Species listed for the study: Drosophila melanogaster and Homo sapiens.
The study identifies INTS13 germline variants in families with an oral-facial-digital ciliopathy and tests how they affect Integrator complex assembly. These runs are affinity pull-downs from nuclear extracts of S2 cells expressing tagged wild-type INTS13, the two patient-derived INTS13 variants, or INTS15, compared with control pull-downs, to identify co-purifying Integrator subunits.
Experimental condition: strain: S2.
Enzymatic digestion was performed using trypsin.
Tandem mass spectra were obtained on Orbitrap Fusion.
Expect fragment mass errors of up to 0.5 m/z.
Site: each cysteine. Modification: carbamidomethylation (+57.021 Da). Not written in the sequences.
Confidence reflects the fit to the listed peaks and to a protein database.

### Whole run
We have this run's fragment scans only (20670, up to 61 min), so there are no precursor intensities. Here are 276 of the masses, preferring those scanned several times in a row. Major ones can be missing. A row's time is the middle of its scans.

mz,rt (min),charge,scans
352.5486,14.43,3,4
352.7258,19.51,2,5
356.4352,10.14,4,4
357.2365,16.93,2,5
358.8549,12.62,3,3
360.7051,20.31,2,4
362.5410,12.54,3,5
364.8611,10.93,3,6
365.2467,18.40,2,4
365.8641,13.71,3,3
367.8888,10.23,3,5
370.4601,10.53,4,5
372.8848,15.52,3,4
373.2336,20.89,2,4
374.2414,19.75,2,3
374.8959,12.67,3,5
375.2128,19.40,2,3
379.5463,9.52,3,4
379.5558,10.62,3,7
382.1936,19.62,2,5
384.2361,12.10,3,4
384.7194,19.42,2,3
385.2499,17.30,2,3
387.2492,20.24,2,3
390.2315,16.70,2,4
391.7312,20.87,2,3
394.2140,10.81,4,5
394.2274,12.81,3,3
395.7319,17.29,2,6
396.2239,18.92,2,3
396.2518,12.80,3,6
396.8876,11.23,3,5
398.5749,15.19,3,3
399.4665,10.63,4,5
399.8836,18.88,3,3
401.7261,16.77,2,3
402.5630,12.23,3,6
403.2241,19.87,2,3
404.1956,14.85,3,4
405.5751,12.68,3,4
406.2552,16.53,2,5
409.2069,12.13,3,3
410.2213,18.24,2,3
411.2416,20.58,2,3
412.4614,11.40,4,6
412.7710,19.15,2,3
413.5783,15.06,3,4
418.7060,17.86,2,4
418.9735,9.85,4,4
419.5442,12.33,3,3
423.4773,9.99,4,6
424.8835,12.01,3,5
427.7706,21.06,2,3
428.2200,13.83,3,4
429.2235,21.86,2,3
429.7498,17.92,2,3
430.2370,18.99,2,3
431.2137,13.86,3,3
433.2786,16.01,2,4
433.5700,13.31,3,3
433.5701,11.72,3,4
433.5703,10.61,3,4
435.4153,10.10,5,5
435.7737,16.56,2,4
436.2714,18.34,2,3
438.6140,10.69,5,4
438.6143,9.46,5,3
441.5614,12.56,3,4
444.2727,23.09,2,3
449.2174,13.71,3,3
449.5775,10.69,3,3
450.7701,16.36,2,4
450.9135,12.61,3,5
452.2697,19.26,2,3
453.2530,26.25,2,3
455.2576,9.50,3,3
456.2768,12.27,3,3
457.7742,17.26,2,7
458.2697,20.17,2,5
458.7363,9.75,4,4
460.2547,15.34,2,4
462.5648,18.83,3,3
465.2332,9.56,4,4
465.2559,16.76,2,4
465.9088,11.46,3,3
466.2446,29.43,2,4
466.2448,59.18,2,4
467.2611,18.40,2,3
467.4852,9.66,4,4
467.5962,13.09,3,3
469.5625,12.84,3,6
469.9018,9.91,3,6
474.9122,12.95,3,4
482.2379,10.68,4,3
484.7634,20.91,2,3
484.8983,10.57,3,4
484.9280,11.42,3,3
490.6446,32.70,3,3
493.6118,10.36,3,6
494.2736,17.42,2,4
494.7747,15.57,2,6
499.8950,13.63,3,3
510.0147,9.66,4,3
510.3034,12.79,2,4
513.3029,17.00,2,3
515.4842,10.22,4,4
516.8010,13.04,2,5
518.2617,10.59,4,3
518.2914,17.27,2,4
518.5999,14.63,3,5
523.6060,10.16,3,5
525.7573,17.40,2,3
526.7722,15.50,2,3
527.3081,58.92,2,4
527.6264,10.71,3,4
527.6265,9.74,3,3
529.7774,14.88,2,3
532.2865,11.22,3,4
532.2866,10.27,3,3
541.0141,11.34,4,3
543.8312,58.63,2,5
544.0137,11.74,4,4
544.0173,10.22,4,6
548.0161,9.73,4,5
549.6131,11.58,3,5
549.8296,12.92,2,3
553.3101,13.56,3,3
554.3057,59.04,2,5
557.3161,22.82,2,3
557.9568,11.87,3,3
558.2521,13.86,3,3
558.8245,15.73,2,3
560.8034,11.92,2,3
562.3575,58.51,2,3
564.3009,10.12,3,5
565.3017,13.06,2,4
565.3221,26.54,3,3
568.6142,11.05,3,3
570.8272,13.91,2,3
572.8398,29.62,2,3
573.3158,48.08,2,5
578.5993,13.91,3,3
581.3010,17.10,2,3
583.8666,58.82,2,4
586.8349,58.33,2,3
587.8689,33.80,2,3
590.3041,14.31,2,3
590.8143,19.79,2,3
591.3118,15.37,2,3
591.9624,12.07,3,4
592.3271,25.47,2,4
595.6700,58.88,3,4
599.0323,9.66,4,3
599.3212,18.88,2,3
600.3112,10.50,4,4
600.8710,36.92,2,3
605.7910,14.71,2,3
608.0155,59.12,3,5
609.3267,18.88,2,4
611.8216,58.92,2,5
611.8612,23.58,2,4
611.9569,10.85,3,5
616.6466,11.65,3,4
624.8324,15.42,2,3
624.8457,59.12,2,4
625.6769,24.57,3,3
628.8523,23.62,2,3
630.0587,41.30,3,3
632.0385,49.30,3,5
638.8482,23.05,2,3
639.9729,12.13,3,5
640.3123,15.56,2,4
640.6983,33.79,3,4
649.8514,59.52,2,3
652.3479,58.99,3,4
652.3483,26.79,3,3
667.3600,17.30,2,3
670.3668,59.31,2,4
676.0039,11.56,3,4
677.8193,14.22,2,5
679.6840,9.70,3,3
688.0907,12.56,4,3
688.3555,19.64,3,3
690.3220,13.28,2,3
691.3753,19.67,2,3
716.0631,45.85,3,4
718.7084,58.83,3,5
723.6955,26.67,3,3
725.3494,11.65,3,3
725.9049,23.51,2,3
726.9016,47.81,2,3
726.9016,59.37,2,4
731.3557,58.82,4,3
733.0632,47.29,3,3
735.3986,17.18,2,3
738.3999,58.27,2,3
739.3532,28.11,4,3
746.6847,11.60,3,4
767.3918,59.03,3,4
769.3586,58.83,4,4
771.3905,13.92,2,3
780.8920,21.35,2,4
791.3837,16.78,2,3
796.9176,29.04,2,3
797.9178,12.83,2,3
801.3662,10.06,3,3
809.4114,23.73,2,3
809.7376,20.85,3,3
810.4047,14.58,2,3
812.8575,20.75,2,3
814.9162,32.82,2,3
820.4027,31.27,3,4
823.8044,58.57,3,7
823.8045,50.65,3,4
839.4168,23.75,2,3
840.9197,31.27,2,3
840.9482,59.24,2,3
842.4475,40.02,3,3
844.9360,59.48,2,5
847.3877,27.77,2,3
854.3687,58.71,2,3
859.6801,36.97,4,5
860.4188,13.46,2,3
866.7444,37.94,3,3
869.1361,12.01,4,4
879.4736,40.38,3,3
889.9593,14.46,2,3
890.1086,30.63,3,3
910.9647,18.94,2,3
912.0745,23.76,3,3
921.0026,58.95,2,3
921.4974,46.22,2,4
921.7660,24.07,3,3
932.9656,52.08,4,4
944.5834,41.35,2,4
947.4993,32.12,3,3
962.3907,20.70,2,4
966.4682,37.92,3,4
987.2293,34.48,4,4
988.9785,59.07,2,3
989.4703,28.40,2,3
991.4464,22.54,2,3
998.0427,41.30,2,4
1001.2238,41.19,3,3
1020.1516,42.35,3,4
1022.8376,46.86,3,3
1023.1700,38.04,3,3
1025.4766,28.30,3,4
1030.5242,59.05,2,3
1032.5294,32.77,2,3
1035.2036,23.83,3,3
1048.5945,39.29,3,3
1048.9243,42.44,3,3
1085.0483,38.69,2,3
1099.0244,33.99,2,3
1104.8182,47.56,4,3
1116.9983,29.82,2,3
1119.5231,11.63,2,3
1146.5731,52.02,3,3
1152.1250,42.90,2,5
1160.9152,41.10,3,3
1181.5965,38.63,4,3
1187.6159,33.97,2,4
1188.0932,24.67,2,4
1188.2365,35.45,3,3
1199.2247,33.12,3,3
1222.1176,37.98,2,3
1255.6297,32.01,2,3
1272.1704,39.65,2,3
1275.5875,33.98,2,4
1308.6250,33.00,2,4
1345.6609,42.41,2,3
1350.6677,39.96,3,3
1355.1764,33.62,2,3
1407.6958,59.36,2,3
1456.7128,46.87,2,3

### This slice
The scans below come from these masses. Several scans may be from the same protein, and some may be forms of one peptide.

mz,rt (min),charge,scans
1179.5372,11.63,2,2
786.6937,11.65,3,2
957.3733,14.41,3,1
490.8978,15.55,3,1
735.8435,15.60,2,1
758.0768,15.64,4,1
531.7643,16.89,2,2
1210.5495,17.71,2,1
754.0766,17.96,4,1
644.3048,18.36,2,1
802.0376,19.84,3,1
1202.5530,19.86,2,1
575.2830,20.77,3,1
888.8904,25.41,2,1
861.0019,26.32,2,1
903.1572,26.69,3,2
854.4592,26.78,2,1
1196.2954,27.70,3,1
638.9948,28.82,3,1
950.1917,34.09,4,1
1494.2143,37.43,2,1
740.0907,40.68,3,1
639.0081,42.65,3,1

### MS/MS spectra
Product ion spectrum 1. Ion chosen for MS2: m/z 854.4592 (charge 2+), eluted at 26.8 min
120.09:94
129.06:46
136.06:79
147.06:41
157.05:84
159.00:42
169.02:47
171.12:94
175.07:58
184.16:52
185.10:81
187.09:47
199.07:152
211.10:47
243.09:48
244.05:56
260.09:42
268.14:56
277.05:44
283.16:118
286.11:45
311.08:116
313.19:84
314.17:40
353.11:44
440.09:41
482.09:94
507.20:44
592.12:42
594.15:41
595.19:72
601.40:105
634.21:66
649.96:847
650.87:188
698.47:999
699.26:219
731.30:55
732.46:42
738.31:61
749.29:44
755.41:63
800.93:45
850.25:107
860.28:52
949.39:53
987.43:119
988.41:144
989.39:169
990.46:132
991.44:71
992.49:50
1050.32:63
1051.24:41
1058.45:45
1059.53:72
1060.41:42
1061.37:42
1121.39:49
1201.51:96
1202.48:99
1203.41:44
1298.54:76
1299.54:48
Peptide: VVNPPPLMEGEALVSR (0.99)
From: Ankyrin (Ank, Q24241)
Assignments:
y13^2+: 698.47
y12^2+: 649.96
b2: 199.07
y11^2+: 601.40
y11: 1201.51
a2: 171.12
b3: 313.19
y1-18: 157.05
y12: 1298.54
y14^2+: 755.41
y1: 175.07
y2-18: 244.05
y7: 731.30
y8: 860.28
y12 isotope: 1299.54
b5: 507.20

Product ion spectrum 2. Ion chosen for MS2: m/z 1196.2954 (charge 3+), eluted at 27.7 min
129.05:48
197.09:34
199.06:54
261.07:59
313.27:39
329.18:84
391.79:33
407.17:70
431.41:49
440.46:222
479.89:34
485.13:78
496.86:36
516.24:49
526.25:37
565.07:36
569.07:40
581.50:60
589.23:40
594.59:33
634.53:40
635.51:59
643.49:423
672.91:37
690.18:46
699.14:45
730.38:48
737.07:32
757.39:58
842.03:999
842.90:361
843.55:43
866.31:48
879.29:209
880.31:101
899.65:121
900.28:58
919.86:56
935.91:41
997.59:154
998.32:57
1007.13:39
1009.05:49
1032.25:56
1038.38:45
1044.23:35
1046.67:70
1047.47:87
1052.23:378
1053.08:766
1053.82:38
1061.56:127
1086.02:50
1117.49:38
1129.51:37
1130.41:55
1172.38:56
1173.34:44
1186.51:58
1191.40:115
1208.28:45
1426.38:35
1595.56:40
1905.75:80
Peptide: (ac)-SSSEPPPRYEPPVEPVNGIVQPPVIPPAERPGR (0.90)
From: Homeotic protein female sterile (fs(1)h, P13709)
Assignments:
y16^2+: 842.03
y20-17^2+ or y20-18^2+: 1053.08
y12^2+: 643.49
y29^3+: 1052.23
y8^2+ or b8^2+: 440.46
y8: 879.29
y20^2+: 1061.56
b22-18^2+ or b22-17^2+: 1191.40
y3: 329.18
y4: 485.13
b10: 1172.38
b2-18: 199.06
y23^2+: 1208.28
b10 isotope: 1173.34
y9^2+: 496.86
y7^2+: 391.79

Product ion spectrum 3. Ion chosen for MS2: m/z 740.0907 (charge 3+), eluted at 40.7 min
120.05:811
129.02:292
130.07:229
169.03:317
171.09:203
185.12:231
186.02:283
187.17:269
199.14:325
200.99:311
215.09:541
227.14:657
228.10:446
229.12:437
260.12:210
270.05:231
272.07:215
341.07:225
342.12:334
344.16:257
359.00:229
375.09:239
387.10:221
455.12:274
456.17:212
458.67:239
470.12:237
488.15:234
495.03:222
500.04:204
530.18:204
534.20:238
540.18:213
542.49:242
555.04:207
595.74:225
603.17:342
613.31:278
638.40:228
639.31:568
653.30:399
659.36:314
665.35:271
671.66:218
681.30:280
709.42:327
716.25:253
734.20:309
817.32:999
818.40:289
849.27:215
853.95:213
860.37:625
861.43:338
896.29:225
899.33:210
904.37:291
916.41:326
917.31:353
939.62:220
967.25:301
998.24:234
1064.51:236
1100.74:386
Peptide: LLVELASLQTSFVTLDEVIK (0.99)
From: V-type proton ATPase subunit D 1 (Vha36-1, Q9V7D2)
Assignments:
y7: 817.32
immonium F: 120.05
b2: 227.14
b6: 639.31
y5: 603.17
y8: 916.41
a2: 199.14
p-18^3+: 734.20
y1-18: 129.02
y7 isotope: 818.40
y12-18^2+: 681.30
b4: 455.12
y6: 716.25
y8^2+: 458.67
y4: 488.15
y2: 260.12

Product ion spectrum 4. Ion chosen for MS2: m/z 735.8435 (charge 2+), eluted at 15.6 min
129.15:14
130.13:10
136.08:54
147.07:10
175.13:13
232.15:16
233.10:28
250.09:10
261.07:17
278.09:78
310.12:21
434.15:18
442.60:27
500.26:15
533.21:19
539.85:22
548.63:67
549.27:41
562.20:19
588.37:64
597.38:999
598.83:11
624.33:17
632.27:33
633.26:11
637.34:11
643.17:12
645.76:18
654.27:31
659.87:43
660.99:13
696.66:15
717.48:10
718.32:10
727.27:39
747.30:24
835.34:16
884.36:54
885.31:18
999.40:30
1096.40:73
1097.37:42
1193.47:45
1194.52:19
Peptide: YNPPDHDVVAMGR (0.99)
From: Homeotic protein female sterile (fs(1)h, P13709)
Assignments:
y11^2+: 597.38
b2: 278.09
y10: 1096.40
y10^2+: 548.63
y11-18^2+: 588.37
y8: 884.36
y11: 1193.47
y10 isotope: 1097.37
y6: 632.27
y12^2+: 654.27
y9: 999.40
y8^2+: 442.60
y7: 747.30
y10-18^2+: 539.85
y11 isotope: 1194.52
y5: 533.21
y4: 434.15
y8 isotope: 885.31
y6 isotope: 633.26

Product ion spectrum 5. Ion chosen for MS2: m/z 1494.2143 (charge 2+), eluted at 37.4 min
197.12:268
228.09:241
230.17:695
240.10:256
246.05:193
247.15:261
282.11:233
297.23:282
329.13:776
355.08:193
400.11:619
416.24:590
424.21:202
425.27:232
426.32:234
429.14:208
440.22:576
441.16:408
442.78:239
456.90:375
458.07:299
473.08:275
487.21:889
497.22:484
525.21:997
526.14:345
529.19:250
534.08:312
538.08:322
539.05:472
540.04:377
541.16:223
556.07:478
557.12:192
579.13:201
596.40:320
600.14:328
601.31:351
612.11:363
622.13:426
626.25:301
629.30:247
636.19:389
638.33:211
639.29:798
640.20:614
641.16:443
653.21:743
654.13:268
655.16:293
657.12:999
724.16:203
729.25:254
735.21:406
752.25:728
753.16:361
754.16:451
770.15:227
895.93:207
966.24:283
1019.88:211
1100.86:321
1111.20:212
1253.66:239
Peptide: DNVAGVTLPVFESYQDGSDTYELAGLAR (0.90)
From: V-type proton ATPase subunit D 1 (Vha36-1, Q9V7D2)
Assignments:
b7: 657.12
y5: 487.21
b7-18: 639.29
b3: 329.13
b8-18: 752.25
b2: 230.17
b4: 400.11
y4: 416.24
b6: 556.07
b5: 456.90
b8-18 isotope: 753.16
y6: 600.14
b10: 966.24
y7: 729.25
a7: 629.30
y2-18: 228.09
b8: 770.15
a5: 429.14
y2: 246.05
b6 isotope: 557.12

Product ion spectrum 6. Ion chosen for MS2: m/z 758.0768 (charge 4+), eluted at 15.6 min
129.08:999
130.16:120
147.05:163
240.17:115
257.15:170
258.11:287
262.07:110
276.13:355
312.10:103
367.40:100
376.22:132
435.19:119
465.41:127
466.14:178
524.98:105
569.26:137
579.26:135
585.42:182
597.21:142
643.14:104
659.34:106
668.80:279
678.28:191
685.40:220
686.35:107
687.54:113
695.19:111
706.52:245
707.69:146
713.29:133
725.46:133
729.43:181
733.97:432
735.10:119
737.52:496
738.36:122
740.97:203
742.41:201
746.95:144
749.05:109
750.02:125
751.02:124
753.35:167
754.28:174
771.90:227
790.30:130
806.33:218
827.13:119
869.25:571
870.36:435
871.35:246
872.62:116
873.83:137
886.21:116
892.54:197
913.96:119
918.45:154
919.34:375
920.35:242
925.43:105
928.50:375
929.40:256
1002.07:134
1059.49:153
Peptide: KKPSQVM(ox)NFDS(ph)EEEDTAKPMSYDEK (0.85)
From: Homeotic protein female sterile (fs(1)h, P13709)
Assignments:
y1-18 or b2^2+: 129.08
y7: 869.25
p-98^4+: 733.97
y16-98^2+: 928.50
y2: 276.13
y2-18: 258.11
y13^2+: 771.90
y10^2+: 585.42
y6-18: 754.28
b2: 257.15
y1: 147.05
b5: 569.26
y17-98^2+: 1002.07
b8^2+: 465.41
y7^2+: 435.19
b2-17: 240.17

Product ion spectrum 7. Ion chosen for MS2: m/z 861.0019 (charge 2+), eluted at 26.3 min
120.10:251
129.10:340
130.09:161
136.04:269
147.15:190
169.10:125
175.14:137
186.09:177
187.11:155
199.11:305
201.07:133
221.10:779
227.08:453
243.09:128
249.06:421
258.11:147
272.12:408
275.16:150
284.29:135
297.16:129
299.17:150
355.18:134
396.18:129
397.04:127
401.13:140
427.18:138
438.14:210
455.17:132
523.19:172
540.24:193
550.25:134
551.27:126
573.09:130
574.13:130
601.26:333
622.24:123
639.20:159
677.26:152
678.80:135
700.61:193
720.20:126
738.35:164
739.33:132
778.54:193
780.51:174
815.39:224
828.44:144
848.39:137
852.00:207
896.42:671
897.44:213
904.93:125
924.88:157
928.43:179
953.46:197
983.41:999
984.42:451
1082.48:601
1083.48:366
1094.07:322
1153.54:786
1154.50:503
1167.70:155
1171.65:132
Peptide: LLGQGVAVSPVVTVEPR (0.99)
From: Ankyrin (Ank, Q24241)
Assignments:
y9: 983.41
y11: 1153.54
y8: 896.42
y10: 1082.48
y11 isotope: 1154.50
b2: 227.08
y9 isotope: 984.42
y2: 272.12
y10 isotope: 1083.48
y5: 601.26
a2: 199.11
y8 isotope: 897.44
p-18^2+: 852.00
a6: 540.24
b8: 738.35
b7: 639.20
y3: 401.13
y1: 175.14
b6-18: 550.25
b7-17: 622.24

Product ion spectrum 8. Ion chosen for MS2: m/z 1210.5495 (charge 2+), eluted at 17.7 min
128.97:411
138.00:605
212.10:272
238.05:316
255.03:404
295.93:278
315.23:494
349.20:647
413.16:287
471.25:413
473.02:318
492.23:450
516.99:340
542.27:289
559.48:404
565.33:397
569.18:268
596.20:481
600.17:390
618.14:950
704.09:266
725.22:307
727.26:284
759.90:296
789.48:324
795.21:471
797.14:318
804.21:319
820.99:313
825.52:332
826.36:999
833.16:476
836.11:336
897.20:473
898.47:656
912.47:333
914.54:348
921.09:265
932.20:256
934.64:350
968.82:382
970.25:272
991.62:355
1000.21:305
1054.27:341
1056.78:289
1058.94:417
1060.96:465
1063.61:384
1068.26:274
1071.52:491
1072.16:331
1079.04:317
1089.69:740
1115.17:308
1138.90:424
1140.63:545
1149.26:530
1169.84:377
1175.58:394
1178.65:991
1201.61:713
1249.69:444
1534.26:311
Peptide: KADTTTPTANAFESPYTQM(ox)DSK (0.90)
From: Homeotic protein female sterile (fs(1)h, P13709)
Assignments:
b6: 618.14
y3: 349.20
b3: 315.23
y6: 725.22

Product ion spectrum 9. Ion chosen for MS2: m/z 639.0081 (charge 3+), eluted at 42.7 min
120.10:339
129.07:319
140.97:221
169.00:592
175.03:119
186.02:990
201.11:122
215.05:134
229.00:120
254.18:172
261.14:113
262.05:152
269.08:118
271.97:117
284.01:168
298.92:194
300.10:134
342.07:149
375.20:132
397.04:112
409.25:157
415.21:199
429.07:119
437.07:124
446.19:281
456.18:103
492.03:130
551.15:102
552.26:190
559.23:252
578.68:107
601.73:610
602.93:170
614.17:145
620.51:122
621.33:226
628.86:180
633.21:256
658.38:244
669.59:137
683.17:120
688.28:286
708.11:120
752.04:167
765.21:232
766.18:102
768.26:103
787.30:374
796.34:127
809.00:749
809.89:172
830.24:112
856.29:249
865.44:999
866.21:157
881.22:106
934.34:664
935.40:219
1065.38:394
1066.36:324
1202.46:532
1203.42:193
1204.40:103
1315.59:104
Peptide: GQIDSVIHMFVELALSR (0.99)
From: GH01576p (msk, Q86NK4)
Assignments:
y15^2+: 865.44
b2: 186.02
y14^2+: 809.00
y8: 934.34
y10^2+: 601.73
b2-17: 169.00
y10: 1202.46
y9: 1065.38
y7: 787.30
immonium F: 120.10
y9 isotope: 1066.36
y6: 688.28
y4: 446.19
y5: 559.23
y15-18^2+: 856.29
y11^2+: 658.38
y8 isotope: 935.40
b3: 298.92
y10 isotope: 1203.42
y2: 262.05
b11^2+: 614.17
y3: 375.20
y12^2+: 708.11
y1: 175.03
y4-17: 429.07
b4-17: 397.04
y11: 1315.59

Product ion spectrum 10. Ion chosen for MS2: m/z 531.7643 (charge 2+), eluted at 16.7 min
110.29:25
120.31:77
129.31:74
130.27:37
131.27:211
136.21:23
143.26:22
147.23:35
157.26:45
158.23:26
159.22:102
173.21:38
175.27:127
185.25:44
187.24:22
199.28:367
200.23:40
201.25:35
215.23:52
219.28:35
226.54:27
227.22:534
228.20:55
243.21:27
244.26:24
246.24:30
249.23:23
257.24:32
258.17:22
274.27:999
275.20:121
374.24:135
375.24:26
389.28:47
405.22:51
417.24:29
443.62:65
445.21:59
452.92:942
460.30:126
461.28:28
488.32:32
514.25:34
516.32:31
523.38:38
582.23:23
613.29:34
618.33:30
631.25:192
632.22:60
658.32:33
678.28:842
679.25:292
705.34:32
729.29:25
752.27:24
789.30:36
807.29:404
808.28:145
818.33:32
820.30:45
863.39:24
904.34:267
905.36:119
Peptide: SAPEFAADVR (0.99)
From: Homeotic protein female sterile (fs(1)h, P13709)
Assignments:
y2: 274.27
y8^2+: 452.92
y6: 678.28
y7: 807.29
y6 isotope: 679.25
y8: 904.34
a2: 131.27
y7 isotope: 808.28
y1: 175.27
y4: 460.30
y8 isotope: 905.36
b2: 159.22
y3: 389.28
y4 isotope: 461.28

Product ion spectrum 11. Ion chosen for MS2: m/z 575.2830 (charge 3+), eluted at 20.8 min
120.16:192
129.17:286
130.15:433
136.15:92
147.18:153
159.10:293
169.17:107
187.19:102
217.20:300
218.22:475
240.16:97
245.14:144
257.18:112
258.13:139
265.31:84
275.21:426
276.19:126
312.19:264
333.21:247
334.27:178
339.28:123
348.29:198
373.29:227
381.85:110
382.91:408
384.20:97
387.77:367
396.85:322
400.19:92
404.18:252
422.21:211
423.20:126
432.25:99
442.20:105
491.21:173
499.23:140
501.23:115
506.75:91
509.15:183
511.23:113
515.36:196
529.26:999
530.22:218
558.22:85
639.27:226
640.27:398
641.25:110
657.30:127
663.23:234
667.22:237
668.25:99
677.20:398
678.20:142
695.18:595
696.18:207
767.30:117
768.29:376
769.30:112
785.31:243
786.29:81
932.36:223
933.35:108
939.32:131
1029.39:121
Peptide: HHFSWPFQQPVDAK (0.99)
From: Homeotic protein female sterile (fs(1)h, P13709)
Assignments:
y5: 529.26
b5: 695.18
y2: 218.22
b2: 275.21
y6-17: 640.27
b5-18: 677.20
b6^2+: 396.85
immonium W: 159.10
y1-18 or b2-18^2+: 129.17
b3-18: 404.18
y3: 333.21
y7: 785.31
y6-18: 639.27
y8: 932.36
y5 isotope: 530.22
b3: 422.21
b5 isotope: 696.18
b5^2+: 348.29
y9^2+: 515.36
immonium F: 120.16
b4: 509.15
b4-18: 491.21
y1: 147.18
b5-18 isotope: 678.20
b7: 939.32
y6: 657.30
y9: 1029.39
y5-18: 511.23
b2-18: 257.18
y6-17 isotope: 641.25
y8 isotope: 933.35
y4: 432.25
y5^2+: 265.31
y7 isotope: 786.29

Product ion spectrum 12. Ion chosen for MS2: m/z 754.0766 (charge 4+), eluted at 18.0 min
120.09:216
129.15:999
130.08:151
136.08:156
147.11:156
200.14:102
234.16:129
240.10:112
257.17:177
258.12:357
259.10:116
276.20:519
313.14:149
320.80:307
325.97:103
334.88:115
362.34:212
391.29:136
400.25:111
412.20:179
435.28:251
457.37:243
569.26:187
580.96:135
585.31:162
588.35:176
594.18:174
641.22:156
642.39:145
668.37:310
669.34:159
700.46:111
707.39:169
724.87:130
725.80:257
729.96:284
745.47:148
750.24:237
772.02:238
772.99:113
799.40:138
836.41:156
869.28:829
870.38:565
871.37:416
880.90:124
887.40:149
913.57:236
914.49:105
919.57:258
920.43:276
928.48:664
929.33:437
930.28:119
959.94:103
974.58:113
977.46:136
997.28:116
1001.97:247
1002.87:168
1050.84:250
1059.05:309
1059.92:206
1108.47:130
Relative to scan 6, this peptide measures about 16.00 Da lighter. Recurring here: that scan's b2, b5, y1, y2, y7, y7^2+, y10^2+ and y13^2+. Shifted by that mass, divided by the ion's charge: that scan's b8^2+ to 457.37.
Peptide: KKPSQVMNFDS(ph)EEEDTAKPMSYDEK (0.95)
From: Homeotic protein female sterile (fs(1)h, P13709)
Assignments:
b2^2+ or y1-18: 129.15
y7: 869.28
y16-98^2+: 928.48
y7 isotope: 870.38
y2: 276.20
b6: 668.37
y18-98^2+: 1059.05
p-98^4+: 729.96
y7^2+: 435.28
y17^2+: 1050.84
y17-98^2+: 1001.97
b8^2+: 457.37
y13^2+: 772.02
b8 or b23^3+: 913.57
immonium F: 120.09
b5: 569.26
b2: 257.17
b10^2+: 588.35
y12^2+: 707.39
y10^2+: 585.31
b6 isotope: 669.34
y14^2+: 836.41
immonium Y: 136.08
y1: 147.11
y5: 641.22
b7: 799.40
y3: 391.29
y16^2+: 977.46
y8: 997.28
b6^2+: 334.88
b2-17: 240.10
b7^2+: 400.25
b17-98^2+: 959.94

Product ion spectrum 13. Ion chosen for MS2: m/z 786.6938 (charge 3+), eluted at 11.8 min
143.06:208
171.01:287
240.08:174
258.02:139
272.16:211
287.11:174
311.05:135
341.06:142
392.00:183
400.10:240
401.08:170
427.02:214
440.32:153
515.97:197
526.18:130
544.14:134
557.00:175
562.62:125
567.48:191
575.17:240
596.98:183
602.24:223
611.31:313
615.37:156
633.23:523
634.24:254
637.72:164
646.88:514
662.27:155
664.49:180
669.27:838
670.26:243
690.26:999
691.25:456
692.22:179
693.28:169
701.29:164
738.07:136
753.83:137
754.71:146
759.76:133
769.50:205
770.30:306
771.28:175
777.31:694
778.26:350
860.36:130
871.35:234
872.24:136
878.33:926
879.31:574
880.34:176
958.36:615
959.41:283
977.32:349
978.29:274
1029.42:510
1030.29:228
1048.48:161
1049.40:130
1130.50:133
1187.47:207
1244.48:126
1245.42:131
Peptide: SSSGGAGASTGSGTSSAAVTSGPGSGSTK (0.90)
From: Homeotic protein female sterile (fs(1)h, P13709)
Assignments:
y8: 690.26
y10: 878.33
y9: 777.31
y10 isotope: 879.31
y7: 633.23
b17-18^2+: 646.88
y9 isotope: 778.26
y11: 977.32
b16-18^2+: 611.31
y18^2+: 770.30
y11 isotope: 978.29
b8: 575.17
y4: 392.00
y5^2+: 240.08
y12: 1048.48
b9: 662.27
y10-18: 860.36
y12 isotope: 1049.40

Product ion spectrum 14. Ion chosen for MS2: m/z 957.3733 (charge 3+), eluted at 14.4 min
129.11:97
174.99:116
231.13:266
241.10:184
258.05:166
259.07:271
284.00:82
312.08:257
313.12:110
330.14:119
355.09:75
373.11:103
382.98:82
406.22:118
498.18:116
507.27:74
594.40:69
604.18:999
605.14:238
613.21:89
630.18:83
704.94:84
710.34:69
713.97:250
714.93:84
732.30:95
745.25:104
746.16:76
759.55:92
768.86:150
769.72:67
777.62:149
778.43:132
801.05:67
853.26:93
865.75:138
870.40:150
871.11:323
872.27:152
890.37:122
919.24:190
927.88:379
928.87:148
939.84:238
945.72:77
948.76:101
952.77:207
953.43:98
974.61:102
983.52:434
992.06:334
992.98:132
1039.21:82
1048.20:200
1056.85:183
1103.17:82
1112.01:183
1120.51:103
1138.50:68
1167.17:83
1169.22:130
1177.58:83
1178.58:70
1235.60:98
Peptide: no reliable match

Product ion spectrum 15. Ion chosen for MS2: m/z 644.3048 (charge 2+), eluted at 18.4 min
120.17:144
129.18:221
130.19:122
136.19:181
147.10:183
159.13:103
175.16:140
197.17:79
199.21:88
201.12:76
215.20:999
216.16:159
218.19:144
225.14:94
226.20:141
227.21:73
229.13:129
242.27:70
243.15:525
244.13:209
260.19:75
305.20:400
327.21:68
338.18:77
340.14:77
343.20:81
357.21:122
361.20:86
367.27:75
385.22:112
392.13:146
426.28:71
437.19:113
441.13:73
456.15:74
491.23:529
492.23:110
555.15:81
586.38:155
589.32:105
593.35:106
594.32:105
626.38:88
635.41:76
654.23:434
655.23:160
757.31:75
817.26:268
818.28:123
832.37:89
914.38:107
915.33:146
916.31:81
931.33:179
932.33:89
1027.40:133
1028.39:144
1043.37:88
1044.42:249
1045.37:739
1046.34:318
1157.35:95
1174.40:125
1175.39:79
Peptide: LENNYYWSAK (0.99)
From: Homeotic protein female sterile (fs(1)h, P13709)
Assignments:
a2: 215.20
y8: 1045.37
y4: 491.23
b2: 243.15
y5: 654.23
y3: 305.20
y8 isotope: 1046.34
y6: 817.26
y1-18: 129.18
y1: 147.10
immonium Y: 136.19
y7: 931.33
y5 isotope: 655.23
y2: 218.19
y8-17: 1028.39
y8-18: 1027.40
y9: 1174.40
y6 isotope: 818.28
b3: 357.21
y4 isotope: 492.23
y7-17: 914.38
immonium W: 159.13
b2-18: 225.14
y7 isotope: 932.33
y9 isotope: 1175.39
b3-17: 340.14
p-18^2+: 635.41
y2-17: 201.12

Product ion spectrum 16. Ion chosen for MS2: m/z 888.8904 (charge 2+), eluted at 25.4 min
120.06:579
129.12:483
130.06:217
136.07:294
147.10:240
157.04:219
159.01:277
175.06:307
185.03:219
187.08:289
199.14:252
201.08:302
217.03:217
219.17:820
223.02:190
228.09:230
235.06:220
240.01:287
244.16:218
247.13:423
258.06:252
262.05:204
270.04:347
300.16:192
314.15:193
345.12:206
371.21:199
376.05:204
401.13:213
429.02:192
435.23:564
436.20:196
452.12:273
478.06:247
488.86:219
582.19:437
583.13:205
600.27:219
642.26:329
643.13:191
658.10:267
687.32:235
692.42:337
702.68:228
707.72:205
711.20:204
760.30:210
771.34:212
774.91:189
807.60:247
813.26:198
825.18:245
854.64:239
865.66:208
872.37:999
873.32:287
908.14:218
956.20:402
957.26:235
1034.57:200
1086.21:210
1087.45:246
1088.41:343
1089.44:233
Peptide: FVEQGEMMNEFPYR (0.99)
From: histone acetyltransferase (nej, M9MS40)
Assignments:
a2: 219.17
y3: 435.23
y4: 582.19
b2: 247.13
y7: 956.20
y1: 175.06
immonium Y: 136.07
y8: 1087.45
y7 isotope: 957.26
y1-18: 157.04
y4 isotope: 583.13
y5: 711.20
b3: 376.05
y3 isotope: 436.20

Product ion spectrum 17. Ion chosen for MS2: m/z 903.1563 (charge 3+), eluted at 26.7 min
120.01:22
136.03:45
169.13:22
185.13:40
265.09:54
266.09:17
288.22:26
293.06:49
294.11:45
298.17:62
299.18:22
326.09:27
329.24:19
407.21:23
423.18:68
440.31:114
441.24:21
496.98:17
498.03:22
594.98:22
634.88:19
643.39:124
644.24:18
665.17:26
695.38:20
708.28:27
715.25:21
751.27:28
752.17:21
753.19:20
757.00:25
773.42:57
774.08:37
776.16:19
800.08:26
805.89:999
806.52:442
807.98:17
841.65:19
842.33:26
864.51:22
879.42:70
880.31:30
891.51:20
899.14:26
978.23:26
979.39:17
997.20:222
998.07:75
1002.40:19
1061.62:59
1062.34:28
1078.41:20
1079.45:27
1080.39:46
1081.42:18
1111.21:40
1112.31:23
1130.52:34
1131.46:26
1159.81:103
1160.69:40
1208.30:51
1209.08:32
Compared with scan 2, the neutral mass is about 879.42 Da lighter. The peaks in common include scan 2's y3, y8, y12^2+, y20^2+ and y23^2+. Shifted by that mass: that scan's b10 to 293.06 (b2 here).
Peptide: YEPPVEPVNGIVQPPVIPPAERPGR (0.99)
From: Homeotic protein female sterile (fs(1)h, P13709)
Assignments:
y23^3+: 805.89
y19^2+: 997.20
y12^2+: 643.39
y8^2+: 440.31
y22^2+: 1159.81
y8: 879.42
y20^2+: 1061.62
a2: 265.09
y23^2+: 1208.30
b2: 293.06
y21^2+: 1111.21
y8 isotope: 880.31
y17^2+: 899.14
y14^2+: 757.00
y11^2+: 594.98
b6: 715.25
y3: 329.24

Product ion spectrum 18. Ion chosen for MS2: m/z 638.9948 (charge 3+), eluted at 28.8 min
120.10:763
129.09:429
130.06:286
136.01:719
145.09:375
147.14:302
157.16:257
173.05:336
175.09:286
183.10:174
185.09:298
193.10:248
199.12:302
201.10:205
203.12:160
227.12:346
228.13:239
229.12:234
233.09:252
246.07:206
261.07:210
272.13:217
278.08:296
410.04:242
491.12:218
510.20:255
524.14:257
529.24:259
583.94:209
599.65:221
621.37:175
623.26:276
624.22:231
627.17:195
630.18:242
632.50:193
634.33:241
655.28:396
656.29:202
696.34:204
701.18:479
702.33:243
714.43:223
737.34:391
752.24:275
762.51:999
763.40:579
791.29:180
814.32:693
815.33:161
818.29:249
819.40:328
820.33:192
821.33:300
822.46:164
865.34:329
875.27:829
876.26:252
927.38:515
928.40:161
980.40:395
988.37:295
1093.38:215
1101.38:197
Peptide: TAVYHEILLGYMDYVK (0.99)
From: histone acetyltransferase (nej, M9MS40)
Assignments:
y7: 875.27
immonium Y: 136.01
b7: 814.32
b8: 927.38
b6: 701.18
y1-18: 129.09
y5: 655.28
a2: 145.09
b2: 173.05
y1: 147.14
y8: 988.37
y4: 524.14
y7 isotope: 876.26
y6: 818.29
b6 isotope: 702.33
b3: 272.13
y2: 246.07
b12^2+: 696.34
y5 isotope: 656.29
y9: 1101.38
b7 isotope: 815.33
b8 isotope: 928.40

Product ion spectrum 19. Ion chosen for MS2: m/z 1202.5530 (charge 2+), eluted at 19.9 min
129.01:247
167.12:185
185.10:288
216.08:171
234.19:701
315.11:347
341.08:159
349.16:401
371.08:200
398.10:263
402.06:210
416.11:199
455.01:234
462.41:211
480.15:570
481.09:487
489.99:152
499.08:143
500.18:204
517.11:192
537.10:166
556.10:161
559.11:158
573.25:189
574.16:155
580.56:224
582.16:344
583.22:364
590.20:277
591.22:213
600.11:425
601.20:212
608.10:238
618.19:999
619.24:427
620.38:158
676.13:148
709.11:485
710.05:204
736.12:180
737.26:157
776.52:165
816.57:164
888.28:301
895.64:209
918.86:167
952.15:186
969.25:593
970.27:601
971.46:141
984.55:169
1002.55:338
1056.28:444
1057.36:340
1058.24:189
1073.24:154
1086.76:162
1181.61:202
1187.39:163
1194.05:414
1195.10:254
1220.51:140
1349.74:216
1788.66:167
Relative to scan 8, this peptide measures about 15.99 Da lighter. The peaks in common include scan 8's b3, b6 and y3. Moved by the same mass: that scan's y6 to 709.11.
Peptide: KADTTTPTANAFESPYTQMDSK (0.99)
From: Homeotic protein female sterile (fs(1)h, P13709)
Assignments:
b6: 618.19
y2: 234.19
y8: 969.25
y4: 480.15
y6: 709.11
y9: 1056.28
b6 isotope: 619.24
b6-18: 600.11
y3: 349.16
b3: 315.11
y9 isotope: 1057.36
a6 or y5-18: 590.20
b4-18: 398.10
y1-18: 129.01
y5: 608.10
b5-17: 500.18
y6 isotope: 710.05
b4: 416.11
b5: 517.11
y8-17: 952.15
y2-18: 216.08
b10-17: 984.55
b5-18: 499.08

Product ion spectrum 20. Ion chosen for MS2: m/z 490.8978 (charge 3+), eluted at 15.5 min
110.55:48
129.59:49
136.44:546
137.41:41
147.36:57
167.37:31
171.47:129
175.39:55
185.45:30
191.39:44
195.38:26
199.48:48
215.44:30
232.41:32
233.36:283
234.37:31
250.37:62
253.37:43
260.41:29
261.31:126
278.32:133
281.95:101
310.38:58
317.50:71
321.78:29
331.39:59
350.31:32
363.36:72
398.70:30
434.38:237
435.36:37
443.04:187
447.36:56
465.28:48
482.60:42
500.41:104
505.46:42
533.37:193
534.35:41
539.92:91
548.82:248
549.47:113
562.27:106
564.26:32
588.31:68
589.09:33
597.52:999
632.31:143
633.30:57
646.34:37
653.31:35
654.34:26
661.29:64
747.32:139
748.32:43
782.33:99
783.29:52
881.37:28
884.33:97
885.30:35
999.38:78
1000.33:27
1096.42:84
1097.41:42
The same neutral mass as scan 4, in a different charge state and at about the same time. Shared peaks include scan 4's y6, y7, y8, y8^2+, y9, y10, y10^2+ and y11^2+.
Peptide: YNPPDHDVVAMGR (0.99)
From: Homeotic protein female sterile (fs(1)h, P13709)
Assignments:
y11^2+: 597.52
immonium Y: 136.44
y10^2+: 548.82
y4 or y8-17^2+: 434.38
y5: 533.37
y8^2+: 443.04
y6: 632.31
y7: 747.32
b2: 278.32
y9^2+: 500.41
y8: 884.33
y10-18^2+: 539.92
y10: 1096.42
y9: 999.38
y6 isotope: 633.30
y7 isotope: 748.32
y10 isotope: 1097.41
y5 isotope: 534.35
y8 isotope: 885.30
y9 isotope: 1000.33

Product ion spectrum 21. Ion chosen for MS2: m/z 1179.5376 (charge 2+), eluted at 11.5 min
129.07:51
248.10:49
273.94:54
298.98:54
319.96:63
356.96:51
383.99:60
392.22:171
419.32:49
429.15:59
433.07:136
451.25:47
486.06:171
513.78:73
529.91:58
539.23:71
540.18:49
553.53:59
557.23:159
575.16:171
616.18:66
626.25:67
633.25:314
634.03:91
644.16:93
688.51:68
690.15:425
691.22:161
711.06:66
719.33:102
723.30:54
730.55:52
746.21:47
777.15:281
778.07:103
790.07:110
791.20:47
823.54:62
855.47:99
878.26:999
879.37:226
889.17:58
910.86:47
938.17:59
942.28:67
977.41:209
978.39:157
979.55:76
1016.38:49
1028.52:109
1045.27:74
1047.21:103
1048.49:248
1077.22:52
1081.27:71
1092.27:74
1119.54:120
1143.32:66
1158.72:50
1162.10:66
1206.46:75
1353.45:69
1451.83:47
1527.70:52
Same neutral mass as scan 13, in a different charge state and at about the same time. Shared peaks include that scan's b8, y4, y7, y8, y9, y10, y11 and y12.
Peptide: SSSGGAGASTGSGTSSAAVTSGPGSGSTK (0.90)
From: Homeotic protein female sterile (fs(1)h, P13709)
Assignments:
y10: 878.26
y8: 690.15
y7: 633.25
y9: 777.15
y12: 1048.49
y11: 977.41
b7-18: 486.06
y4: 392.22
b8: 575.16
y8 isotope: 691.22
b8-18: 557.23
y11 isotope: 978.39
y13: 1119.54
y9 isotope: 778.07
b14-18: 1047.21
b9-18: 644.16
y14: 1206.46
a18: 1353.45
y7-17: 616.18
b6-18: 429.15
b12-18: 889.17
y1-18: 129.07
y2: 248.10

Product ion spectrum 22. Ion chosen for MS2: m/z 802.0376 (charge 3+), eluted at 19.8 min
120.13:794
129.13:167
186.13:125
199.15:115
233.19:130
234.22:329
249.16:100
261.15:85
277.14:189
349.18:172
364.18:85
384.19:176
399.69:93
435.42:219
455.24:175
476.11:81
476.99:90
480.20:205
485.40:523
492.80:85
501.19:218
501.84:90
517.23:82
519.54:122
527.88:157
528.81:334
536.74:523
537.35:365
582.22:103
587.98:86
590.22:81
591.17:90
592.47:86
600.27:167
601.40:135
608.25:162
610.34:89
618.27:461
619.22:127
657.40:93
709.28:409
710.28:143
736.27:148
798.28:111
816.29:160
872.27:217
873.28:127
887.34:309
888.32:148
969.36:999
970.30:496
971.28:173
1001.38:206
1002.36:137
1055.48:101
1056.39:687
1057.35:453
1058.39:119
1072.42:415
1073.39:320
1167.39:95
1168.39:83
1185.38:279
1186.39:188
The same neutral mass as scan 19, in a different charge state and at about the same time. The peaks in common include that scan's b6, y2, y3, y4, y5, y6, y8 and y9.
Peptide: KADTTTPTANAFESPYTQMDSK (0.99)
From: Homeotic protein female sterile (fs(1)h, P13709)
Assignments:
y8: 969.36
immonium F: 120.13
y9: 1056.39
y8^2+: 485.40
b11^2+: 536.74
y8 isotope: 970.30
b6: 618.27
y9 isotope: 1057.35
b11: 1072.42
y6: 709.28
y9^2+: 528.81
y2: 234.22
b11 isotope: 1073.39
b9: 887.34
y10: 1185.38
b10^2+: 501.19
y7: 872.27
b10: 1001.38
y4: 480.20
y10 isotope: 1186.39
y3: 349.18
b6-18: 600.27
y5: 608.25
b8: 816.29
b11-18^2+: 527.88
b9 isotope: 888.32
y6 isotope: 710.28
b10 isotope: 1002.36
b6 isotope: 619.22
y7 isotope: 873.28
b8-18: 798.28
y10-18: 1167.39
y5-17: 591.17
b12^2+: 610.34
b5: 517.23
y5-18 or a6: 590.22

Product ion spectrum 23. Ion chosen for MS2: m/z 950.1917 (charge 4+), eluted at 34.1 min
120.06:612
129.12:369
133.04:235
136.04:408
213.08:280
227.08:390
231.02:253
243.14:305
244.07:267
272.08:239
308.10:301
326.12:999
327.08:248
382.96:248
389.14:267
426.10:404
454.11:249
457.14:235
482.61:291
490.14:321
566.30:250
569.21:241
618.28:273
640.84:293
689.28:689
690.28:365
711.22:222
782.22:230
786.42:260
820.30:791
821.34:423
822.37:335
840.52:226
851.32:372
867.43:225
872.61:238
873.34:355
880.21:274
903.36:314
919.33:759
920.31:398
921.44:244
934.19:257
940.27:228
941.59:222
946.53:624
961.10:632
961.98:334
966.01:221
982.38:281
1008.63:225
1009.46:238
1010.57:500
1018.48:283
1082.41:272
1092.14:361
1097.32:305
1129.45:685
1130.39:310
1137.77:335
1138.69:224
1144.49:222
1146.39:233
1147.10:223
Peptide: ETIQDFNTMFNNCYVYNKPGEDVVVMAQTLEK (0.90)
From: Homeotic protein female sterile (fs(1)h, P13709)
Assignments:
y7: 820.30
y8: 919.33
y6: 689.28
y17^2+: 961.10
immonium F: 120.06
y18^2+: 1010.57
y7 isotope: 821.34
immonium Y: 136.04
y8 isotope: 920.31
y6 isotope: 690.28
y19^2+: 1092.14
y4: 490.14
y9: 1018.48
b2-18: 213.08
y5: 618.28
y3: 389.14
b2: 231.02
b4-18: 454.11
b5-18: 569.21

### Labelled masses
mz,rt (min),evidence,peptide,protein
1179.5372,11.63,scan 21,SSSGGAGASTGSGTSSAAVTSGPGSGSTK,fs(1)h
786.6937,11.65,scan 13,SSSGGAGASTGSGTSSAAVTSGPGSGSTK,fs(1)h
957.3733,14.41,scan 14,unassigned,-
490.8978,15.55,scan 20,YNPPDHDVVAMGR,fs(1)h
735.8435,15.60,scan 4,YNPPDHDVVAMGR,fs(1)h
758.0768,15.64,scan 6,KKPSQVM(ox)NFDS(ph)EEEDTAKPMSYDEK,fs(1)h
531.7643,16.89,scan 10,SAPEFAADVR,fs(1)h
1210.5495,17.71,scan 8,KADTTTPTANAFESPYTQM(ox)DSK,fs(1)h
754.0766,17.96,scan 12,KKPSQVMNFDS(ph)EEEDTAKPMSYDEK,fs(1)h
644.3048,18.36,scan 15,LENNYYWSAK,fs(1)h
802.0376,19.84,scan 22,KADTTTPTANAFESPYTQMDSK,fs(1)h
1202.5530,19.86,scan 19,KADTTTPTANAFESPYTQMDSK,fs(1)h
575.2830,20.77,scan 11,HHFSWPFQQPVDAK,fs(1)h
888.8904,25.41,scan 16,FVEQGEMMNEFPYR,nej
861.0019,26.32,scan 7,LLGQGVAVSPVVTVEPR,Ank
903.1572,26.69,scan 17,YEPPVEPVNGIVQPPVIPPAERPGR,fs(1)h
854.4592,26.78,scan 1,VVNPPPLMEGEALVSR,Ank
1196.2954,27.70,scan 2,(ac)-SSSEPPPRYEPPVEPVNGIVQPPVIPPAERPGR,fs(1)h
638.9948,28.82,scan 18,TAVYHEILLGYMDYVK,nej
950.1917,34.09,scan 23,ETIQDFNTMFNNCYVYNKPGEDVVVMAQTLEK,fs(1)h
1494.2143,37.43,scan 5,DNVAGVTLPVFESYQDGSDTYELAGLAR,Vha36-1
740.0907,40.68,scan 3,LLVELASLQTSFVTLDEVIK,Vha36-1
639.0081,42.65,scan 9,GQIDSVIHMFVELALSR,msk

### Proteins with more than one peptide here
- Scans 1 and 7: 2 peptides of Ankyrin (Ank, Q24241). These scans cover residues 978-993 and 1131-1147 of its 1549 residues.
- Scans 2, 4, 6, 8, 10, 11, 12, 13, 15, 17, 19, 20, 21, 22 and 23: 10 peptides of Homeotic protein female sterile (fs(1)h, P13709). These scans cover residues 2-34, 53-66, 90-131, 167-195, 401-422, 541-550, 559-571 and 933-957 of its 2038 residues.
- Scans 3 and 5: 2 peptides of V-type proton ATPase subunit D 1 (Vha36-1, Q9V7D2). These scans cover residues 99-126 and 144-163 of its 246 residues.
- Scans 16 and 18: 2 peptides of histone acetyltransferase (nej, M9MS40). These scans cover residues 2006-2019 and 2074-2089 of its 3282 residues.